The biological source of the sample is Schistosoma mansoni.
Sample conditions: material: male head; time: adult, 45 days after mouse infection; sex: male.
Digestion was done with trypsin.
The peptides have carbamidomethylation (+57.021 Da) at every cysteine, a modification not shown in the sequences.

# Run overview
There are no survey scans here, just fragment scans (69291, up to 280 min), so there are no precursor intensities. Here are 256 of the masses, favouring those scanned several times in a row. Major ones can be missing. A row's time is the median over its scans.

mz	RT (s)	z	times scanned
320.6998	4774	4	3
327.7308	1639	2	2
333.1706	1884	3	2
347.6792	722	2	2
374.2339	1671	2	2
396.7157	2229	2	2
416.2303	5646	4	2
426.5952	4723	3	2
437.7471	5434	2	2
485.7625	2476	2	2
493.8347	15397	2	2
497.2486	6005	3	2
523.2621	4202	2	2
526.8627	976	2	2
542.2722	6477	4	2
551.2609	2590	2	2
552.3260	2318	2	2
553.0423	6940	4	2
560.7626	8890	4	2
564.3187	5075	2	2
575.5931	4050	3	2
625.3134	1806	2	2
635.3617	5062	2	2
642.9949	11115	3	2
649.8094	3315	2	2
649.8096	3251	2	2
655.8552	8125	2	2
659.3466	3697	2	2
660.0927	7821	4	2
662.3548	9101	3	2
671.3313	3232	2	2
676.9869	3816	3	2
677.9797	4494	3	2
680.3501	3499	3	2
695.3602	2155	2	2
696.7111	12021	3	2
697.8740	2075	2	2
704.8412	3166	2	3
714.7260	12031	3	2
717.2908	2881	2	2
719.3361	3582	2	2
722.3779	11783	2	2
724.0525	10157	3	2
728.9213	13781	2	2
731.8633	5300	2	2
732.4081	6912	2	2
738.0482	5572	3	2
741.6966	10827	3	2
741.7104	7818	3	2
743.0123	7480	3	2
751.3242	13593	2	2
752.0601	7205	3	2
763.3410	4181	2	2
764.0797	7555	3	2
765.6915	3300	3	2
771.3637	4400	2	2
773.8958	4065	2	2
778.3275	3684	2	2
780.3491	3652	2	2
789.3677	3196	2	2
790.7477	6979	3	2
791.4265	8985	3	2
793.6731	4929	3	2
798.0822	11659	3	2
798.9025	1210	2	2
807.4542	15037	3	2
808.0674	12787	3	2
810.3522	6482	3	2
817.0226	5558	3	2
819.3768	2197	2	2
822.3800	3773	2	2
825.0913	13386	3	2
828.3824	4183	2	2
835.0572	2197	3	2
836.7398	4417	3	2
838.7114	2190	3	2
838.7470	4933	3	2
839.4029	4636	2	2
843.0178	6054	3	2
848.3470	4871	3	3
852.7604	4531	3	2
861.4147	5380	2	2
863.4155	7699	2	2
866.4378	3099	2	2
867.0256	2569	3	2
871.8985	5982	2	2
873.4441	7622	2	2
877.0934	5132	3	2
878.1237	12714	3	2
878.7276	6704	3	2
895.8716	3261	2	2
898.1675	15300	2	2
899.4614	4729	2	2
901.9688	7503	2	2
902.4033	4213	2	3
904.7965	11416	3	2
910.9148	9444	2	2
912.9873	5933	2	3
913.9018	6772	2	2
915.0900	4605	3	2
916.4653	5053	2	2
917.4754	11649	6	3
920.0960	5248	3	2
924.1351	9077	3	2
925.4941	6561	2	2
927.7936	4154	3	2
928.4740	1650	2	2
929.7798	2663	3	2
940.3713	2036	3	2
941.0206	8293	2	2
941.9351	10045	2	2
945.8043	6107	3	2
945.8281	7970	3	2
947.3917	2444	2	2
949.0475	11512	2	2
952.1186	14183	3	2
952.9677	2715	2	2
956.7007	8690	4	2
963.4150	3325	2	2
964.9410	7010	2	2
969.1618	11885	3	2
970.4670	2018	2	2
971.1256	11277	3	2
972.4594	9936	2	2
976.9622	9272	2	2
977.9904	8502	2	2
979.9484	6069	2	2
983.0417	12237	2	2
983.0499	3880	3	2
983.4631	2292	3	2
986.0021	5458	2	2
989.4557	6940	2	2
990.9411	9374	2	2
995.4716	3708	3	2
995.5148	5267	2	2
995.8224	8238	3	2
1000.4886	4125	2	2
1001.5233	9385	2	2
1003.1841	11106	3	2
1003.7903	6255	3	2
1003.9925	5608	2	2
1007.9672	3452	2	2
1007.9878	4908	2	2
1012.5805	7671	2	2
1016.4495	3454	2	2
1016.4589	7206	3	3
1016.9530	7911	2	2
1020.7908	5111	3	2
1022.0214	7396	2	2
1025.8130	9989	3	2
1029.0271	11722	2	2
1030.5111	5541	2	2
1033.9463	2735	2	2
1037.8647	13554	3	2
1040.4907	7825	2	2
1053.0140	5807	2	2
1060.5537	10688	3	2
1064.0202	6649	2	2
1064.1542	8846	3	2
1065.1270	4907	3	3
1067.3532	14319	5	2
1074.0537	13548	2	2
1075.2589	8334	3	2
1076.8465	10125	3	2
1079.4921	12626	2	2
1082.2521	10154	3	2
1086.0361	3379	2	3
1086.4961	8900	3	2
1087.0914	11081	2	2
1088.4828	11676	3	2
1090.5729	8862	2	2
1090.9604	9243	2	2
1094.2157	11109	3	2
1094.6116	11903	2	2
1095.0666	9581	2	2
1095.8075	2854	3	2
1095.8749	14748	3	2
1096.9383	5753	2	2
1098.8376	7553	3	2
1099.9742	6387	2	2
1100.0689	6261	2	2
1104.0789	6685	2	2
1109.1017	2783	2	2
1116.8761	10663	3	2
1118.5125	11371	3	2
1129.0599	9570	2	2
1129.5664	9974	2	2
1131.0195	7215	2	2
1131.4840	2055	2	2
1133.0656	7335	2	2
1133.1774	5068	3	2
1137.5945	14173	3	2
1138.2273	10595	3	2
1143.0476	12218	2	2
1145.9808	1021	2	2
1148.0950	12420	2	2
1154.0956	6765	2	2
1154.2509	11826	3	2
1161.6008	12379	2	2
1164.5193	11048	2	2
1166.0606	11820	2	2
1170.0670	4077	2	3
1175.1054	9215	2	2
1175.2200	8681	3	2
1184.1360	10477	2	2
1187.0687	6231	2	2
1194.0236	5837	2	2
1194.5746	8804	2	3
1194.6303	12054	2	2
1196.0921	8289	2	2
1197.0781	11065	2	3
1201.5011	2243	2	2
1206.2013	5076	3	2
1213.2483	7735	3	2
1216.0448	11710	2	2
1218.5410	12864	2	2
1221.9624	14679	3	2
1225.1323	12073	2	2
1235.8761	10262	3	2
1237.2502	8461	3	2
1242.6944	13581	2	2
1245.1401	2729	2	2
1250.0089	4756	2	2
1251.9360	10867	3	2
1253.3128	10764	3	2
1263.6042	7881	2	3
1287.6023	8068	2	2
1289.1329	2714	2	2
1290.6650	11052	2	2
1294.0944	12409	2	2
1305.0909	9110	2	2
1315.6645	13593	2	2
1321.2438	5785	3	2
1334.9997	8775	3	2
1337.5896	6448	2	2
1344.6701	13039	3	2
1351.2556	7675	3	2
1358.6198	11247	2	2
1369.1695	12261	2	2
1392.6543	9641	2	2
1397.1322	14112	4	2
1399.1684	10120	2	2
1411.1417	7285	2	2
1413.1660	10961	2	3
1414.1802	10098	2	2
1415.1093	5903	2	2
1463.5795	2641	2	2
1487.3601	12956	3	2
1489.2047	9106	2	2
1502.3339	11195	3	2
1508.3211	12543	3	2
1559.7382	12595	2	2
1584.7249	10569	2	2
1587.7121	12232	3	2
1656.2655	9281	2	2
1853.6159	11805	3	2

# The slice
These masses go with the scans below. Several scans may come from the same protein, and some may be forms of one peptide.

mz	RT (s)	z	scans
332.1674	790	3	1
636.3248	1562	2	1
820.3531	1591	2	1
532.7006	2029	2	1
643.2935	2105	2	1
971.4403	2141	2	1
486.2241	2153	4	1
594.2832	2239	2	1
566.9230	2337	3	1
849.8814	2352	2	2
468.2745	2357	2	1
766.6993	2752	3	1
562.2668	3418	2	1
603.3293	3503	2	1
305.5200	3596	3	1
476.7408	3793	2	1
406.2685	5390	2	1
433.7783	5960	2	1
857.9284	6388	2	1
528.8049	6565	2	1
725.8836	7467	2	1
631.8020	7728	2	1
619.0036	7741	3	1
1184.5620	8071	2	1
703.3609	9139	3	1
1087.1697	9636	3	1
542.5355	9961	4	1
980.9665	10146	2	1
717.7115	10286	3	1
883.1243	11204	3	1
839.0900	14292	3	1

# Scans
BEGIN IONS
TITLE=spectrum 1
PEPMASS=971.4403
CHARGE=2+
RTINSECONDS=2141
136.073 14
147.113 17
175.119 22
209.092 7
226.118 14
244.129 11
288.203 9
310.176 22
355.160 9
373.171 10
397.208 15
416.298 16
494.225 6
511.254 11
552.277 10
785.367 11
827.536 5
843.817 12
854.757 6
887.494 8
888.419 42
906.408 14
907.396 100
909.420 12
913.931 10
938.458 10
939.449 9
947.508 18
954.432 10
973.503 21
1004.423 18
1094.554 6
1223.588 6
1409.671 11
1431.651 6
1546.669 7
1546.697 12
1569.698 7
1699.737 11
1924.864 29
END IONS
Peptide call: DKECWERPTTQNSYK (0.99)
Identified fragments: Imm-Y (136.073), y1 (147.113), b2-H2O (226.118), b2 (244.129), y2 (310.176), b3-H2O (355.160), b3 (373.171), y3 (397.208), y4-NH3 (494.225), y4 (511.254), y12++ (785.367), y14++ (913.931), y8 (938.458), b7 (1004.423), y9 (1094.554), y10 (1223.588), y11 (1409.671), b11 (1431.651), y12 (1569.698)

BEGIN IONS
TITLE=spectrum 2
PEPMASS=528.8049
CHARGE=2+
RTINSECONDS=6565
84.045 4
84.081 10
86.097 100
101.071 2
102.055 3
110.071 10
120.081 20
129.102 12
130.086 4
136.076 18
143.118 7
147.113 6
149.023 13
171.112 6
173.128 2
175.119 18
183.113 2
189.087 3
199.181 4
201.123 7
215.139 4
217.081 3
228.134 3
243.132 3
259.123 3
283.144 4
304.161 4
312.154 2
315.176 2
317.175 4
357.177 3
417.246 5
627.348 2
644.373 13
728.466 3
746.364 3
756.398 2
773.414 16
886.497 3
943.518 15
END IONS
Peptide call: LGIENLIER (0.99)
Identified fragments: Imm-E-H2O (84.045), Imm-L/I (86.097), Imm-E (102.055), a2 (143.118), b2 (171.112), y1 (175.119), int IE-CO (215.139), int NL (228.134), int IE (243.132), y2 (304.161), int IEN (357.177), y3 (417.246), y5-NH3 (627.348), y5 (644.373), y6 (773.414), y7 (886.497), y8 (943.518)

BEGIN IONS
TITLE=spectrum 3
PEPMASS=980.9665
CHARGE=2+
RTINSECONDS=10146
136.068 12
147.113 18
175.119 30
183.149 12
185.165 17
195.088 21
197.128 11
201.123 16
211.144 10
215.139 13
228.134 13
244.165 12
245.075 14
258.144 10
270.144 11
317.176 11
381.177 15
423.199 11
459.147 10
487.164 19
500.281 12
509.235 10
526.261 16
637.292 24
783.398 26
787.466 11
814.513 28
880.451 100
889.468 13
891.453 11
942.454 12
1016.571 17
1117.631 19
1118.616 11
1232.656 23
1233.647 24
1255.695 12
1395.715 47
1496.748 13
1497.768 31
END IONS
Peptide call: SDGGFTYDTSDLTALLQR isolated at M+1 (0.90)
Identified fragments: y1 (175.119), y9-NH3++ (500.281), y7 (814.513), y9 (1016.571), y10 (1117.631), y11 (1232.656), y12 (1395.715), y13 (1496.748)

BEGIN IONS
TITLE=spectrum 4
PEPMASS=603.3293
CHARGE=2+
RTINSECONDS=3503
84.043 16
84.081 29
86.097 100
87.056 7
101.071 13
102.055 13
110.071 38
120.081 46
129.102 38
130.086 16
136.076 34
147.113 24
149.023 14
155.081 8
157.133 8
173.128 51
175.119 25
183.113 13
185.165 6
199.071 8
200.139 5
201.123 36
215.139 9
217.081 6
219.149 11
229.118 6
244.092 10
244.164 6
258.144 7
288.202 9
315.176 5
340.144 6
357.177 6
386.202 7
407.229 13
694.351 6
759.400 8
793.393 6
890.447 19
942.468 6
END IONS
Peptide call: TVFVNEIQQK (0.75) / other (0.25)
Identified fragments: Imm-E-H2O (84.043), Imm-K-NH3 (84.081), Imm-L/I (86.097), Imm-N (87.056), Imm-Q (101.071), Imm-E (102.055), Imm-F (120.081), y1-H2O (129.102), y1-NH3 (130.086), y1 (147.113), a2 (173.128), b2-H2O (183.113), b2 (201.123), int NE (244.092), y2-NH3 (258.144), int NEI (357.177), y3-NH3 (386.202), y6 (759.400)

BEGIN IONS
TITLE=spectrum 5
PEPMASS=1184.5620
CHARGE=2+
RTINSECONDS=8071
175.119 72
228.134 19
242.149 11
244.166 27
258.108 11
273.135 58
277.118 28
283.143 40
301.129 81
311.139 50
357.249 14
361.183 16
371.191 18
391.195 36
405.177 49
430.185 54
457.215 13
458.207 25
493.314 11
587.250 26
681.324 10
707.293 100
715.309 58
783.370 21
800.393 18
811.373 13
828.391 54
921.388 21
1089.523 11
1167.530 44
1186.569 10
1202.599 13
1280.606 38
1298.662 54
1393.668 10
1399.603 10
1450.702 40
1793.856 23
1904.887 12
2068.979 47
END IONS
Peptide call: none found

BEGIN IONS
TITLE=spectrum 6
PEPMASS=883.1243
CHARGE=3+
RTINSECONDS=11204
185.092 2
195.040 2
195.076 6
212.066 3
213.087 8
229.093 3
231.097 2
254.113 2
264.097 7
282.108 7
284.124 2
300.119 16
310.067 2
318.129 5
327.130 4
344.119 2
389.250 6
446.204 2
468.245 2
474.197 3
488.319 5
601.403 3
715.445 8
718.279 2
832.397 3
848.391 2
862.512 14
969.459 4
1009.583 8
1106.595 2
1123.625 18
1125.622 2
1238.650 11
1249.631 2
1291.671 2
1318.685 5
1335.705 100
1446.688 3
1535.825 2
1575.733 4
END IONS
Peptide call: none found
Some peaks fit a peptide that may have been co-isolated: ETSLPDNFFNLVTLR/2 at m/z 883.46, with b2 (231.097), b3 (318.129), y3 (389.250), y4 (488.319), y5 (601.403), y6 (715.445), y7 (862.512), y8 (1009.583), y9 (1123.625), y10 (1238.650), y11 (1335.705), y13 (1535.825)

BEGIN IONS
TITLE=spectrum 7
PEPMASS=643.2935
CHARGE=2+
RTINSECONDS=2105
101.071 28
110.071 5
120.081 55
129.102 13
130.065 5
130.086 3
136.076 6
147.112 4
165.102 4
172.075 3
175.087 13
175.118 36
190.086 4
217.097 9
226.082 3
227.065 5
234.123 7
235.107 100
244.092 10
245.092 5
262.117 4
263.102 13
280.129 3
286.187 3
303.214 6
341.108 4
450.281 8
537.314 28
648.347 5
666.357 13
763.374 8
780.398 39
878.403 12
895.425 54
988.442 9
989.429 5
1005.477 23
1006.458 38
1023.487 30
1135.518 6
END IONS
Peptide call: DFQDNESFKR (0.99)
Identified fragments: Imm-Q (101.071), Imm-F (120.081), y1 (175.118), a2 (235.107), int QD (244.092), b2-H2O (245.092), b2 (263.102), y2-NH3 (286.187), y2 (303.214), y3 (450.281), y4 (537.314), y5-H2O (648.347), y5 (666.357), y6-NH3 (763.374), y6 (780.398), y7-NH3 (878.403), y7 (895.425), y8-H2O (1005.477), y8-NH3 (1006.458), y8 (1023.487)

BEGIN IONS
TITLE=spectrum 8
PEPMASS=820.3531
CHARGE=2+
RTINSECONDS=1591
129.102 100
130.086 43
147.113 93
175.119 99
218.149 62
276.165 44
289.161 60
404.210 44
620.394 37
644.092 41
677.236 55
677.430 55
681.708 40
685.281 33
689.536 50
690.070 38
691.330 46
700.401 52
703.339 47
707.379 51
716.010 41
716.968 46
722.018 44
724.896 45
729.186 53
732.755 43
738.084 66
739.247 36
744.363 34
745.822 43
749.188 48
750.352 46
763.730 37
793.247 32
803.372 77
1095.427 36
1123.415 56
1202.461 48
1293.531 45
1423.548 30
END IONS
Peptide call: TCSDRDECVIGEAK (0.90)
Identified fragments: y1-H2O (129.102), y1-NH3 (130.086), y1 (147.113), y2 (218.149), y4 (404.210), b9 (1123.415), b11 (1293.531)

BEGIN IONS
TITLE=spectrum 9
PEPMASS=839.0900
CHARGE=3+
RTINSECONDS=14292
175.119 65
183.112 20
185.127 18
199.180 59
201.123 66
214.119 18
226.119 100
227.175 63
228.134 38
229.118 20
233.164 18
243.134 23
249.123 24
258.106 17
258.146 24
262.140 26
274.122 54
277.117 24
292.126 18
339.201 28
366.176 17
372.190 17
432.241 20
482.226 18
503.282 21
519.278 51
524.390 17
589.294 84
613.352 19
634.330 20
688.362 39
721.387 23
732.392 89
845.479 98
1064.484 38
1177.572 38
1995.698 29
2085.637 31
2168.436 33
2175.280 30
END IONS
Peptide call: not identified

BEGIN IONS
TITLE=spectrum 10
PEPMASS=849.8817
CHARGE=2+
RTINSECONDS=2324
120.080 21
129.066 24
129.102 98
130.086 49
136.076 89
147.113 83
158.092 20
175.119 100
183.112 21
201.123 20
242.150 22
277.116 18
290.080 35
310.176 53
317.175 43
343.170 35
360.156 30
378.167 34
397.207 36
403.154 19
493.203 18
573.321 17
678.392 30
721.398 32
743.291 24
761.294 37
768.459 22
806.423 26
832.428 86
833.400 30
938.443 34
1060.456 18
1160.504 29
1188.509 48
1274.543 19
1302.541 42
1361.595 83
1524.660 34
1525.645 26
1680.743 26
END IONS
Relative to scan 1, this peptide measures about 243.12 Da lighter. Recurring here: that scan's y1, y2 and y3. Shifted by that mass: scan 1's b11 to 1188.509 (b9 here).
Peptide call: ECWERPTTQNSYK (0.99)
Identified fragments: y1-H2O (129.102), y1-NH3 (130.086), Imm-Y (136.076), y1 (147.113), b2 (290.080), y2 (310.176), y3 (397.207), int QNSY (493.203), b5-H2O (743.291), b8 (1060.456), b9 (1188.509), b10 (1302.541)

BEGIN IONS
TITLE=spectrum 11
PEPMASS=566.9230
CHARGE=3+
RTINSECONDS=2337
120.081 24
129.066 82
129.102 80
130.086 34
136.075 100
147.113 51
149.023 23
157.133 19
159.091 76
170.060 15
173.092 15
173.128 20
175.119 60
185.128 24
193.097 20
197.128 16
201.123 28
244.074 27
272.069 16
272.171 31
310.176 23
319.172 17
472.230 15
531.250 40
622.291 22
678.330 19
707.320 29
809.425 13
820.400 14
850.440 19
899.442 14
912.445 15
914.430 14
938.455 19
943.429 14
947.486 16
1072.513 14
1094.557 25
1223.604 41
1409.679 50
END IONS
Against scan 1, this peptide measures about 243.12 Da lighter. Recurring here: scan 1's y1, y2, y8, y9, y10 and y11.
Peptide call: ECWERPTTQNSYK (0.99)
Identified fragments: y1-H2O (129.102), y1-NH3 (130.086), Imm-Y (136.075), y1 (147.113), Imm-W (159.091), b2-H2O (272.069), y2 (310.176), int WER (472.230), y8 (938.455), y9 (1094.557), y10 (1223.604), y11 (1409.679)

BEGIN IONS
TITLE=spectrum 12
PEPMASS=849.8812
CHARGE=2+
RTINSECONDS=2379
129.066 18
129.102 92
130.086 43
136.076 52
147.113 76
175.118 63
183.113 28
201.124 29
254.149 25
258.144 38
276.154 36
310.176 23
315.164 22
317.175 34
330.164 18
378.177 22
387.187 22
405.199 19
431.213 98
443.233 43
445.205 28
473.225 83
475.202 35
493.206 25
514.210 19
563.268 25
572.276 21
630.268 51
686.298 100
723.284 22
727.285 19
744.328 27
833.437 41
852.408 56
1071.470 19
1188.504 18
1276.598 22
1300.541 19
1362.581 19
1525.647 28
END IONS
The same precursor as scan 10. The peaks in common include that scan's b9, y1 and y2.
Peptide call: ECWERPTTQNSYK (0.90)
Identified fragments: y1-H2O (129.102), y1-NH3 (130.086), Imm-Y (136.076), y1 (147.113), y2 (310.176), int TTQN (445.205), int QNSY (493.206), b11-H2O++ (686.298), b9 (1188.504)

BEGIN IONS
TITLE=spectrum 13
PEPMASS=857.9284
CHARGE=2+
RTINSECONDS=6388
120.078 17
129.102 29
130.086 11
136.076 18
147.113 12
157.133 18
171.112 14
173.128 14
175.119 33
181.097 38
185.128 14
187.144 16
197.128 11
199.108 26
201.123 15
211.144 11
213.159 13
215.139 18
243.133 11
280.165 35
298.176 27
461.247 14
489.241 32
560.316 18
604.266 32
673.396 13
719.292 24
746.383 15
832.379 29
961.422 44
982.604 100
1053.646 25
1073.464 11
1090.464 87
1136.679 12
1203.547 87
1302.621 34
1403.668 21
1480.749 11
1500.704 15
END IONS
Peptide call: ITPTVIEEIDDENAR (0.99)
Identified fragments: int TP-CO (171.112), int TV-CO (173.128), y1 (175.119), int TP-H2O (181.097), a2 (187.144), b2-H2O (197.128), int TP (199.108), int TV (201.123), int VI (213.159), b2 (215.139), int IE (243.133), int PTV-H2O (280.165), int PTV (298.176), y4 (489.241), y5 (604.266), y6 (719.292), y7 (832.379), y8 (961.422), y9 (1090.464), y10 (1203.547), y11 (1302.621), y12 (1403.668), y13 (1500.704)

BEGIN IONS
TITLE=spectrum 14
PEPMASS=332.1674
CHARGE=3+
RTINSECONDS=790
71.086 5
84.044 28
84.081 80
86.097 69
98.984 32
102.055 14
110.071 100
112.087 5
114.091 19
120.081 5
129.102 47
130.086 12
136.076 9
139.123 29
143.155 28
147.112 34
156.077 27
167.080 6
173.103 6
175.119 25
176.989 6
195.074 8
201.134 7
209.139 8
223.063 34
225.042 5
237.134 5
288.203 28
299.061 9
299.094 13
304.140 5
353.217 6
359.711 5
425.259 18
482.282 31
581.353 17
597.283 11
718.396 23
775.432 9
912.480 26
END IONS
Peptide call: EM[Oxidation]HVGHLR (0.99)
Identified fragments: Imm-E-H2O (84.044), Imm-L/I (86.097), a1 (102.055), Imm-H (110.071), Imm-R-NH3 (112.087), y1 (175.119), y2 (288.203), y6++ (359.711), y3 (425.259), y4 (482.282), y5 (581.353)

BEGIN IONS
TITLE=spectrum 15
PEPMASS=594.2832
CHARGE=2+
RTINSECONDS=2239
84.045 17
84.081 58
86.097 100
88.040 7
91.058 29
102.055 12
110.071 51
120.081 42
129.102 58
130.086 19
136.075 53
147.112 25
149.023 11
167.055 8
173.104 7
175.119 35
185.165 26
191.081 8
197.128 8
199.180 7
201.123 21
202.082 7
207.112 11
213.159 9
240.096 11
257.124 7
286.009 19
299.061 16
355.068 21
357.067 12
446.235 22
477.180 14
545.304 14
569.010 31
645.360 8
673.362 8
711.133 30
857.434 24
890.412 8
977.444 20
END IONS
Peptide call: NSEPDEELVR (0.90)
Identified fragments: Imm-E-H2O (84.045), Imm-L/I (86.097), Imm-D (88.040), Imm-E (102.055), y1 (175.119), b2 (202.082), y5 (645.360), y7 (857.434)

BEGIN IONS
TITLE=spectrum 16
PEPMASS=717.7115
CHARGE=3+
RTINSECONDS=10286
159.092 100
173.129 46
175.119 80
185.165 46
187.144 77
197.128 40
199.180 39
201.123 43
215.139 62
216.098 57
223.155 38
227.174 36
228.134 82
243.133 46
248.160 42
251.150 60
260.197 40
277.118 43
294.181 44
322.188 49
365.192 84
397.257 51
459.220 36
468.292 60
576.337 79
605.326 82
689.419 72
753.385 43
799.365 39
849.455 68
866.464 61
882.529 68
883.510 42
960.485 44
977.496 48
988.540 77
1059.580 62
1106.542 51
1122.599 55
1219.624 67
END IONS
Peptide call: LNHLGDWGTQFGMLIAHLK (0.90)
Identified fragments: Imm-W (159.092), b2 (228.134), y2 (260.197), int IAH (322.188), b3 (365.192), y3 (397.257), y4 (468.292), y8 (882.529)

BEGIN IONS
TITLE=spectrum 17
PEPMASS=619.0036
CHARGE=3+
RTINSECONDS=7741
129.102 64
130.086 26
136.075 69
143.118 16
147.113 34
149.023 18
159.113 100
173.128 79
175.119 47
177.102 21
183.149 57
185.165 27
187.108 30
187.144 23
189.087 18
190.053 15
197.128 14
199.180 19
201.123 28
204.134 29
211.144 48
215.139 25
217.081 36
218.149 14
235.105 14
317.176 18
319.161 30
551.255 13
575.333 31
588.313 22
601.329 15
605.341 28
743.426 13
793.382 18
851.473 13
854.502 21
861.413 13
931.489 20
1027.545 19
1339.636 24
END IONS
Peptide call: TVPLIFEHPM[Oxidation]ELTLAK (0.60) / other (0.40)
Identified fragments: y1-H2O (129.102), y1-NH3 (130.086), y1 (147.113), a2 (173.128), b2 (201.123), y2 (218.149), y8-CH4SO (854.502)

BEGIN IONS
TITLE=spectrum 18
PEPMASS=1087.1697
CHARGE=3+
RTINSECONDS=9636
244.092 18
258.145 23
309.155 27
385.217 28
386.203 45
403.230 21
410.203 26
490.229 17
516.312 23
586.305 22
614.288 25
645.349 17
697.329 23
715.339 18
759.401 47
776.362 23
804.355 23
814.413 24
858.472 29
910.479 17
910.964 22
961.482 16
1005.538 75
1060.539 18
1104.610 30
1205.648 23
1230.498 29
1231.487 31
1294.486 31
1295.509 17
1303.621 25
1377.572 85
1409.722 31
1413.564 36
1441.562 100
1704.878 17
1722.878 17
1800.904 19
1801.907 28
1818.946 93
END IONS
Peptide call: SITSDYHM[Oxidation]DNNFPPNTGFTVFVNEIQQK (0.90)
Identified fragments: int NE (244.092), y2-NH3 (258.145), int PPN (309.155), y3-H2O (385.217), y3-NH3 (386.203), y3 (403.230), int PPNT (410.203), int FVNE (490.229), y4 (516.312), y5 (645.349), y6 (759.401), a7 (776.362), b7 (804.355), y7 (858.472), y8 (1005.538), y9 (1104.610), y10 (1205.648), b11-CH4SO (1230.498), b11 (1294.486), b12-CH4SO (1377.572), y12 (1409.722), b12 (1441.562), y15-NH3 (1704.878), y16-H2O (1800.904), y16-NH3 (1801.907), y16 (1818.946)

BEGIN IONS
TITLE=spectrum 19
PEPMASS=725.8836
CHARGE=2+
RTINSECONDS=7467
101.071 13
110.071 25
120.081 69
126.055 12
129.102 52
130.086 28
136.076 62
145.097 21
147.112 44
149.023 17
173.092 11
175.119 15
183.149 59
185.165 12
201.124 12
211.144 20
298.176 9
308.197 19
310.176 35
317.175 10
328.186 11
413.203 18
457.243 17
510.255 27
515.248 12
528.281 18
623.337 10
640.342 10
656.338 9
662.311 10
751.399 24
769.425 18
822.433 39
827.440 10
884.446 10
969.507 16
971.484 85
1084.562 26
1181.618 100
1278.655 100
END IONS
Peptide call: TAPPISDLQAFYK (0.99)
Identified fragments: Imm-Q (101.071), Imm-F (120.081), y1-H2O (129.102), y1-NH3 (130.086), Imm-Y (136.076), a2 (145.097), y1 (147.112), b2 (173.092), int PI-CO (183.149), int IS (201.124), int PI (211.144), int PIS (298.176), int PPI (308.197), y2 (310.176), int PISD (413.203), y3 (457.243), int PPISD (510.255), y4 (528.281), int PPISDL (623.337), y5 (656.338), y6 (769.425), y7 (884.446), y8 (971.484), y9 (1084.562), y10 (1181.618)

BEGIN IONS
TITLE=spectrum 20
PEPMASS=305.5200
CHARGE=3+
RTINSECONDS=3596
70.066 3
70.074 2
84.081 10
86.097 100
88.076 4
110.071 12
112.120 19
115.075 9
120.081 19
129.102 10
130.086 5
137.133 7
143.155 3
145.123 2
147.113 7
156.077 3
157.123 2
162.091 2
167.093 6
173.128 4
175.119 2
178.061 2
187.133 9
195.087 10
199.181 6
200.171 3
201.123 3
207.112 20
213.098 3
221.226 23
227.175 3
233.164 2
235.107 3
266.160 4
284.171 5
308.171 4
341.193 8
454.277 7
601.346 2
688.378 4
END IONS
Peptide call: LLSFLGHK (0.99)
Identified fragments: Imm-K-NH3 (84.081), Imm-L/I (86.097), Imm-H (110.071), Imm-F (120.081), y1-H2O (129.102), y1-NH3 (130.086), y1 (147.113), int GH-CO (167.093), int LS-CO (173.128), int GH (195.087), a2 (199.181), int LS (201.123), int SF-CO (207.112), b2 (227.175), int SF (235.107), y2-H2O (266.160), y2 (284.171), int LGH (308.171), y3 (341.193), y4 (454.277), y5 (601.346), y6 (688.378)

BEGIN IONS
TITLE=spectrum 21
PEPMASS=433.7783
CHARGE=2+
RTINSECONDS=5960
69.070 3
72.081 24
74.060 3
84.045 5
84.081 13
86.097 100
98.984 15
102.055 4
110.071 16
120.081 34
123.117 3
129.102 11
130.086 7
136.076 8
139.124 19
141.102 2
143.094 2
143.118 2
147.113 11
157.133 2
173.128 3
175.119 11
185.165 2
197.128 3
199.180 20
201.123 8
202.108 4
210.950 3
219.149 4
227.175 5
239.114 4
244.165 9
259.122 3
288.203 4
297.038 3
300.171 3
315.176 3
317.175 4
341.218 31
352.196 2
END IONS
Peptide call: LILWPPK (0.90)
Identified fragments: Imm-K-NH3 (84.081), Imm-L/I (86.097), y1-H2O (129.102), y1-NH3 (130.086), y1 (147.113), a2 (199.180), b2 (227.175), y2 (244.165), int LW (300.171), y3 (341.218)

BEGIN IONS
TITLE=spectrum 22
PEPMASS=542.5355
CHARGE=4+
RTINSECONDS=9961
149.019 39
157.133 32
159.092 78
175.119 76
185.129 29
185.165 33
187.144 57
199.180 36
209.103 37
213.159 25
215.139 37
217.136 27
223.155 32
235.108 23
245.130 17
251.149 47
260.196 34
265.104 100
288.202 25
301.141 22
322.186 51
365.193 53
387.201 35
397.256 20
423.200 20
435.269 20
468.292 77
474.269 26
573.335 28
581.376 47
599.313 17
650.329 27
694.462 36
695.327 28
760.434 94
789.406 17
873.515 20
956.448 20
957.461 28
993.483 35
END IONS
Against scan 16, this peptide measures about 16.00 Da heavier. The peaks in common include that scan's b3, y2, y3 and y4.
Peptide call: LNHLGDWGTQFGM[Oxidation]LIAHLK (0.90)
Identified fragments: Imm-W (159.092), y2 (260.196), int IAH (322.186), b3 (365.193), y3 (397.256), int HLGD (423.200), int LIAH (435.269), y4 (468.292), y5 (581.376), b6 (650.329), y6 (694.462)

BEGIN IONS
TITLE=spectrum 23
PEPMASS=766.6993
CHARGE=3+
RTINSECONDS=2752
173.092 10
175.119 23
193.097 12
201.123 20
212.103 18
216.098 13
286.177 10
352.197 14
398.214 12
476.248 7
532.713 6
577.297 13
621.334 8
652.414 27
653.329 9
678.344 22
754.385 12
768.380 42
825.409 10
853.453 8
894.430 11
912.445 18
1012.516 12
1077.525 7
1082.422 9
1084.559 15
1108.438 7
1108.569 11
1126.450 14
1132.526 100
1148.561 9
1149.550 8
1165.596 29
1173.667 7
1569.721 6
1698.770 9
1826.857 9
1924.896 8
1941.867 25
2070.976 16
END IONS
Peptide call: DIKDKECWERPTTQNSYK (0.90)
Identified fragments: a2 (201.123), b14++ (894.430), y9-NH3 (1077.525), prec++ (1149.550), y12 (1569.721), y13 (1698.770), y14 (1826.857), y15 (1941.867)

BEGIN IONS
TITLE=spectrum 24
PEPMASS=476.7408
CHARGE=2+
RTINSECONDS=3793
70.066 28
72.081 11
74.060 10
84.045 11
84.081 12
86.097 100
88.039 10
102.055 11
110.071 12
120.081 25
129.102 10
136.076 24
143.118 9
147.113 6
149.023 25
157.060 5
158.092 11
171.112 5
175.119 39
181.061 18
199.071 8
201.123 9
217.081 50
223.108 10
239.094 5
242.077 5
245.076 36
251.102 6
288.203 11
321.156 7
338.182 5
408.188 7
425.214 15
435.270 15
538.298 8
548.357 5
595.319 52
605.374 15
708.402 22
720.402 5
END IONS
Peptide call: DELGISYR (0.99)
Identified fragments: Imm-E-H2O (84.045), Imm-L/I (86.097), a1 (88.039), Imm-E (102.055), Imm-Y (136.076), int LG-CO (143.118), y1-NH3 (158.092), int LG (171.112), y1 (175.119), int IS (201.123), a2 (217.081), int SY-CO (223.108), b2 (245.076), int SY (251.102), y2-NH3 (321.156), y2 (338.182), y3-NH3 (408.188), y3 (425.214), y4 (538.298), y5 (595.319), y6 (708.402)
Apparently also in the isolation window: M[Oxidation]SDGLFLR/2 at m/z 477.74, with y2 (288.203), y3 (435.270), y4 (548.357), y5 (605.374), y6 (720.402)

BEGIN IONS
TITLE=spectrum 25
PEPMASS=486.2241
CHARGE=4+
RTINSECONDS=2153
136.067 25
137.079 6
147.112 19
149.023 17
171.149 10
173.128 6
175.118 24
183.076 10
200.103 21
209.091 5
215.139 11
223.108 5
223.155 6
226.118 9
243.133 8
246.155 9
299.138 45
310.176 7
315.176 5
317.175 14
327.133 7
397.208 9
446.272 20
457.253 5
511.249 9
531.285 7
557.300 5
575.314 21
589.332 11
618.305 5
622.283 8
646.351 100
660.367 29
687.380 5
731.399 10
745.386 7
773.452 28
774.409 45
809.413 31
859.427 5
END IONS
The same neutral mass as scan 1, at another charge and at about the same time. The peaks in common include scan 1's y1, y2, y3 and y4.
Peptide call: DKECWERPTTQNSYK (0.90)
Identified fragments: y1 (147.112), b2-H2O (226.118), y2 (310.176), y3 (397.208), y4 (511.249), y5-NH3 (622.283)

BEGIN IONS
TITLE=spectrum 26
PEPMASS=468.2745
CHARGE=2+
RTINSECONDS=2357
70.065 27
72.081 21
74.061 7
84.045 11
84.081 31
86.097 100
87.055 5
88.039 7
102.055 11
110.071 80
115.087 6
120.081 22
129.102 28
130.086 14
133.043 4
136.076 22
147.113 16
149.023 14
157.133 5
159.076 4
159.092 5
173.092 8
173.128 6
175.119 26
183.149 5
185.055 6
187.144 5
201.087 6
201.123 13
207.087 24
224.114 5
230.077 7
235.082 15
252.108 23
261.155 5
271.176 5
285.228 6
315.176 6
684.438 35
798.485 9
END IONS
Peptide call: HNPLSVLR (0.90)
Identified fragments: Imm-P (70.065), Imm-V (72.081), Imm-L/I (86.097), Imm-N (87.055), Imm-H (110.071), int LS-CO (173.128), y1 (175.119), int LS (201.123), a2 (224.114), b2-NH3 (235.082), b2 (252.108), y2-NH3 (271.176), y6 (684.438), y7 (798.485)

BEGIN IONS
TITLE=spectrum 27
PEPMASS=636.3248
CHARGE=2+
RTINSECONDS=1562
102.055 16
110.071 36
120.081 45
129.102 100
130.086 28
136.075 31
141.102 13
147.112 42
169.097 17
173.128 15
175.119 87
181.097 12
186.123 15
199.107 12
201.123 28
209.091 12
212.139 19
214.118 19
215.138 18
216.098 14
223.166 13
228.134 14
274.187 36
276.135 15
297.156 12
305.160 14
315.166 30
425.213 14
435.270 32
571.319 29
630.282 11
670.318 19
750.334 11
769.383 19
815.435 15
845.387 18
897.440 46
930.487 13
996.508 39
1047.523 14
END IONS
Peptide call: M[Oxidation]KVQVSSSSFR (0.99)
Identified fragments: Imm-F (120.081), y1 (175.119), b2-CH4SO (212.139), b2 (276.135), int QVS-H2O (297.156), y2-NH3 (305.160), int QVS (315.166), y6 (670.318), y7 (769.383), y8 (897.440), y9 (996.508)

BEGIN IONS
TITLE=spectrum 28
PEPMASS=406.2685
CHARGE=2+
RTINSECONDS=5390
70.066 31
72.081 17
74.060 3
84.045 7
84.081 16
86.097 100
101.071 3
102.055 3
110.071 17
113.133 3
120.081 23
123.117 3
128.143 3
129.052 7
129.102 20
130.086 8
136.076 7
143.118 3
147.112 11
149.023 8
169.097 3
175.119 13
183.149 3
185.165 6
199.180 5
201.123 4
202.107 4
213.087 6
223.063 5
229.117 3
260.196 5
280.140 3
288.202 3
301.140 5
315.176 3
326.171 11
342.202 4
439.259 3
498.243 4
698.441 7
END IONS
Peptide call: LPDILLK (0.98)
Identified fragments: Imm-P (70.066), Imm-K-NH3 (84.081), Imm-L/I (86.097), y1-H2O (129.102), y1-NH3 (130.086), y1 (147.112), a2 (183.149), int DI-CO (201.123), int PD (213.087), int DI (229.117), y2 (260.196), b3 (326.171), int DIL (342.202), b4 (439.259), y6 (698.441)

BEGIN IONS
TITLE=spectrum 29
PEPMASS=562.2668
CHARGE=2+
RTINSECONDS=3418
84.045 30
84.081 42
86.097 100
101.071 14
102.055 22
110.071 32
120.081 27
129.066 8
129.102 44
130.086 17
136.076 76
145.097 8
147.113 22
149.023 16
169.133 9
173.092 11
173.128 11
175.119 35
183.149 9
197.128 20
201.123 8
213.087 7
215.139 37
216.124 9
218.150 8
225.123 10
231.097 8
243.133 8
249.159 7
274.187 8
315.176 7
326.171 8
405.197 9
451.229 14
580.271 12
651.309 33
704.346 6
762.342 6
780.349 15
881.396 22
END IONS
Peptide call: ELTEAEFER (0.99)
Identified fragments: Imm-E-H2O (84.045), Imm-L/I (86.097), a1 (102.055), Imm-F (120.081), y1 (175.119), int TE-H2O (213.087), a2 (215.139), b2-H2O (225.123), int TE (231.097), b2 (243.133), b3-H2O (326.171), y3 (451.229), y4 (580.271), y5 (651.309), y6-H2O (762.342), y6 (780.349), y7 (881.396)

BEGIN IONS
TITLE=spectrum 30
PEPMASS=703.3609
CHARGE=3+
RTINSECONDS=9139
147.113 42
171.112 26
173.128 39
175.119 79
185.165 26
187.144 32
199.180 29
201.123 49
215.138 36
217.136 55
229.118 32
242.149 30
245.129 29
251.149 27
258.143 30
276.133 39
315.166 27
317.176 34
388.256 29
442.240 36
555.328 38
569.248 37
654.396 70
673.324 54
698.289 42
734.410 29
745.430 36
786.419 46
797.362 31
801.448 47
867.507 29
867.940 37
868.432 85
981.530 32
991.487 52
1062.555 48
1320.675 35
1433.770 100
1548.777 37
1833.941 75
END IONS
Peptide call: MLDDKGNTAVYLLYAYTR isolated at M+1 (0.85) / other (0.15)
Identified fragments: y1 (175.119), a2 (217.136), b2 (245.129), y5 (673.324), y6 (786.419), y8 (1062.555)

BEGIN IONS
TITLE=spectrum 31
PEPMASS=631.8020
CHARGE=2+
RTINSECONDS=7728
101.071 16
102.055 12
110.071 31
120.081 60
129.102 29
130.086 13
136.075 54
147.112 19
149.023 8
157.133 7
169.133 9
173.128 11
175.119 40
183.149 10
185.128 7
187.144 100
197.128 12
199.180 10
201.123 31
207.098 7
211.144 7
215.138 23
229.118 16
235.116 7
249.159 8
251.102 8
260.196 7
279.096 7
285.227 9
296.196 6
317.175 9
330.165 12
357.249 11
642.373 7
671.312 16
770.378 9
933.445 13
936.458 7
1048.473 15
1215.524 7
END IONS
Peptide call: TIDYVFSFDR (0.90)
Identified fragments: Imm-F (120.081), Imm-Y (136.075), y1 (175.119), a2 (187.144), b2-H2O (197.128), int ID-CO (201.123), b2 (215.138), int ID (229.118), int DY-CO (251.102), int DY (279.096), b3 (330.165), y5 (671.312), y6 (770.378), y7 (933.445), y8 (1048.473)

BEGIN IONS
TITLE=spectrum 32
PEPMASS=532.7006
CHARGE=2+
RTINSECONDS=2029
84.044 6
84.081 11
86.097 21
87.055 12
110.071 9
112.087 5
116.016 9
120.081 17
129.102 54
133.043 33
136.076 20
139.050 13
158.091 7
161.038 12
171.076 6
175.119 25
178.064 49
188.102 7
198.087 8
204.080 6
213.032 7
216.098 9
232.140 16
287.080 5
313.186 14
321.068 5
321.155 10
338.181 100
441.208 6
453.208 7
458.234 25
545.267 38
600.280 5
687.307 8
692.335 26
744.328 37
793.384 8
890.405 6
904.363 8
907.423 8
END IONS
Peptide call: CCGSFDYR (0.99)
Identified fragments: Imm-R-NH3 (112.087), Imm-F (120.081), a1 (133.043), Imm-Y (136.076), y1-NH3 (158.091), y1 (175.119), b2 (321.068), y2-NH3 (321.155), y2 (338.181), y3 (453.208), y4 (600.280), y5 (687.307), y6 (744.328), y7 (904.363)
Apparently also in the isolation window: GVNTFSPEGR/2 at m/z 532.26, with y2 (232.140), y4 (458.234), y5 (545.267), y6 (692.335), y7 (793.384), y8 (907.423)

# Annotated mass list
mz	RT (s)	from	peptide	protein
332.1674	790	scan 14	EM[Oxidation]HVGHLR	arginine--tRNA ligase (A0A3Q0KM63)
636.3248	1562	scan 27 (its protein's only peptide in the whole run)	M[Oxidation]KVQVSSSSFR	Uncharacterized protein (A0AA82N862) (rests on one peptide)
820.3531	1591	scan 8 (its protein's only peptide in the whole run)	TCSDRDECVIGEAK	Egf-like domain protein (A0A3Q0KME6) (rests on one peptide)
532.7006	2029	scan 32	CCGSFDYR	Tetraspanin (G4VS95)
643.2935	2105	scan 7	DFQDNESFKR	Tetraspanin (G4VS95)
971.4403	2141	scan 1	DKECWERPTTQNSYK	Tetraspanin (G4VS95)
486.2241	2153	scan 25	DKECWERPTTQNSYK	Tetraspanin (G4VS95)
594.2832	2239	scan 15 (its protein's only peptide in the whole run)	NSEPDEELVR	Cytochrome c oxidase assembly factor 6 homolog (A0A3Q0KLZ7) (rests on one peptide)
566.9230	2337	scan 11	ECWERPTTQNSYK	Tetraspanin (G4VS95)
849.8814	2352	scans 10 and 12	ECWERPTTQNSYK	Tetraspanin (G4VS95)
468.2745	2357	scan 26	HNPLSVLR	Uncharacterized protein (A0A146MG53)
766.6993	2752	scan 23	DIKDKECWERPTTQNSYK	Tetraspanin (G4VS95)
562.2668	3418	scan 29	ELTEAEFER	arginine--tRNA ligase (A0A3Q0KM63)
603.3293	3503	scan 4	TVFVNEIQQK (uncertain)	Tetraspanin (G4VS95), if the peptide is right
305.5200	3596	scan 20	LLSFLGHK	arginine--tRNA ligase (A0A3Q0KM63)
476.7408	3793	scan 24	DELGISYR	Tetraspanin (G4VS95)
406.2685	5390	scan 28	LPDILLK	arginine--tRNA ligase (A0A3Q0KM63)
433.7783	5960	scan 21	LILWPPK	arginine--tRNA ligase (A0A3Q0KM63)
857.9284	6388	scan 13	ITPTVIEEIDDENAR	Tetraspanin (G4VS95)
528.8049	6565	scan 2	LGIENLIER	arginine--tRNA ligase (A0A3Q0KM63)
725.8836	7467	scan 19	TAPPISDLQAFYK	arginine--tRNA ligase (A0A3Q0KM63)
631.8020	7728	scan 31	TIDYVFSFDR	arginine--tRNA ligase (A0A3Q0KM63)
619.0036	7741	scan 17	TVPLIFEHPM[Oxidation]ELTLAK (uncertain)	arginine--tRNA ligase (A0A3Q0KM63), if the peptide is right
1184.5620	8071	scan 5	unknown	-
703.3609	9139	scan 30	MLDDKGNTAVYLLYAYTR isolated at M+1	arginine--tRNA ligase (A0A3Q0KM63)
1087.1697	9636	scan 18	SITSDYHM[Oxidation]DNNFPPNTGFTVFVNEIQQK	Tetraspanin (G4VS95)
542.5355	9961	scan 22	LNHLGDWGTQFGM[Oxidation]LIAHLK	arginine--tRNA ligase (A0A3Q0KM63)
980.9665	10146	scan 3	SDGGFTYDTSDLTALLQR isolated at M+1	arginine--tRNA ligase (A0A3Q0KM63)
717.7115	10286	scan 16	LNHLGDWGTQFGMLIAHLK	arginine--tRNA ligase (A0A3Q0KM63)
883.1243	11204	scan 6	unknown	-
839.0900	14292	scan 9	unknown	-

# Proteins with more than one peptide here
- Scans 1, 7, 10, 11, 12, 13, 18, 23, 24, 25 and 32: 8 peptides of Tetraspanin (G4VS95). These scans cover residues 42-56, 133-140, 142-169, 172-189 and 201-218 of its 270 residues. Scan 4 may belong here too.
- Scans 2, 3, 14, 16, 19, 20, 21, 22, 28, 29, 30 and 31: 11 peptides of arginine--tRNA ligase (A0A3Q0KM63). These scans cover residues 9-16, 27-34, 38-56, 64-76, 128-136, 165-171, 181-198, 288-296, 316-343 and 384-390 of its 462 residues. Scan 17 may belong here too.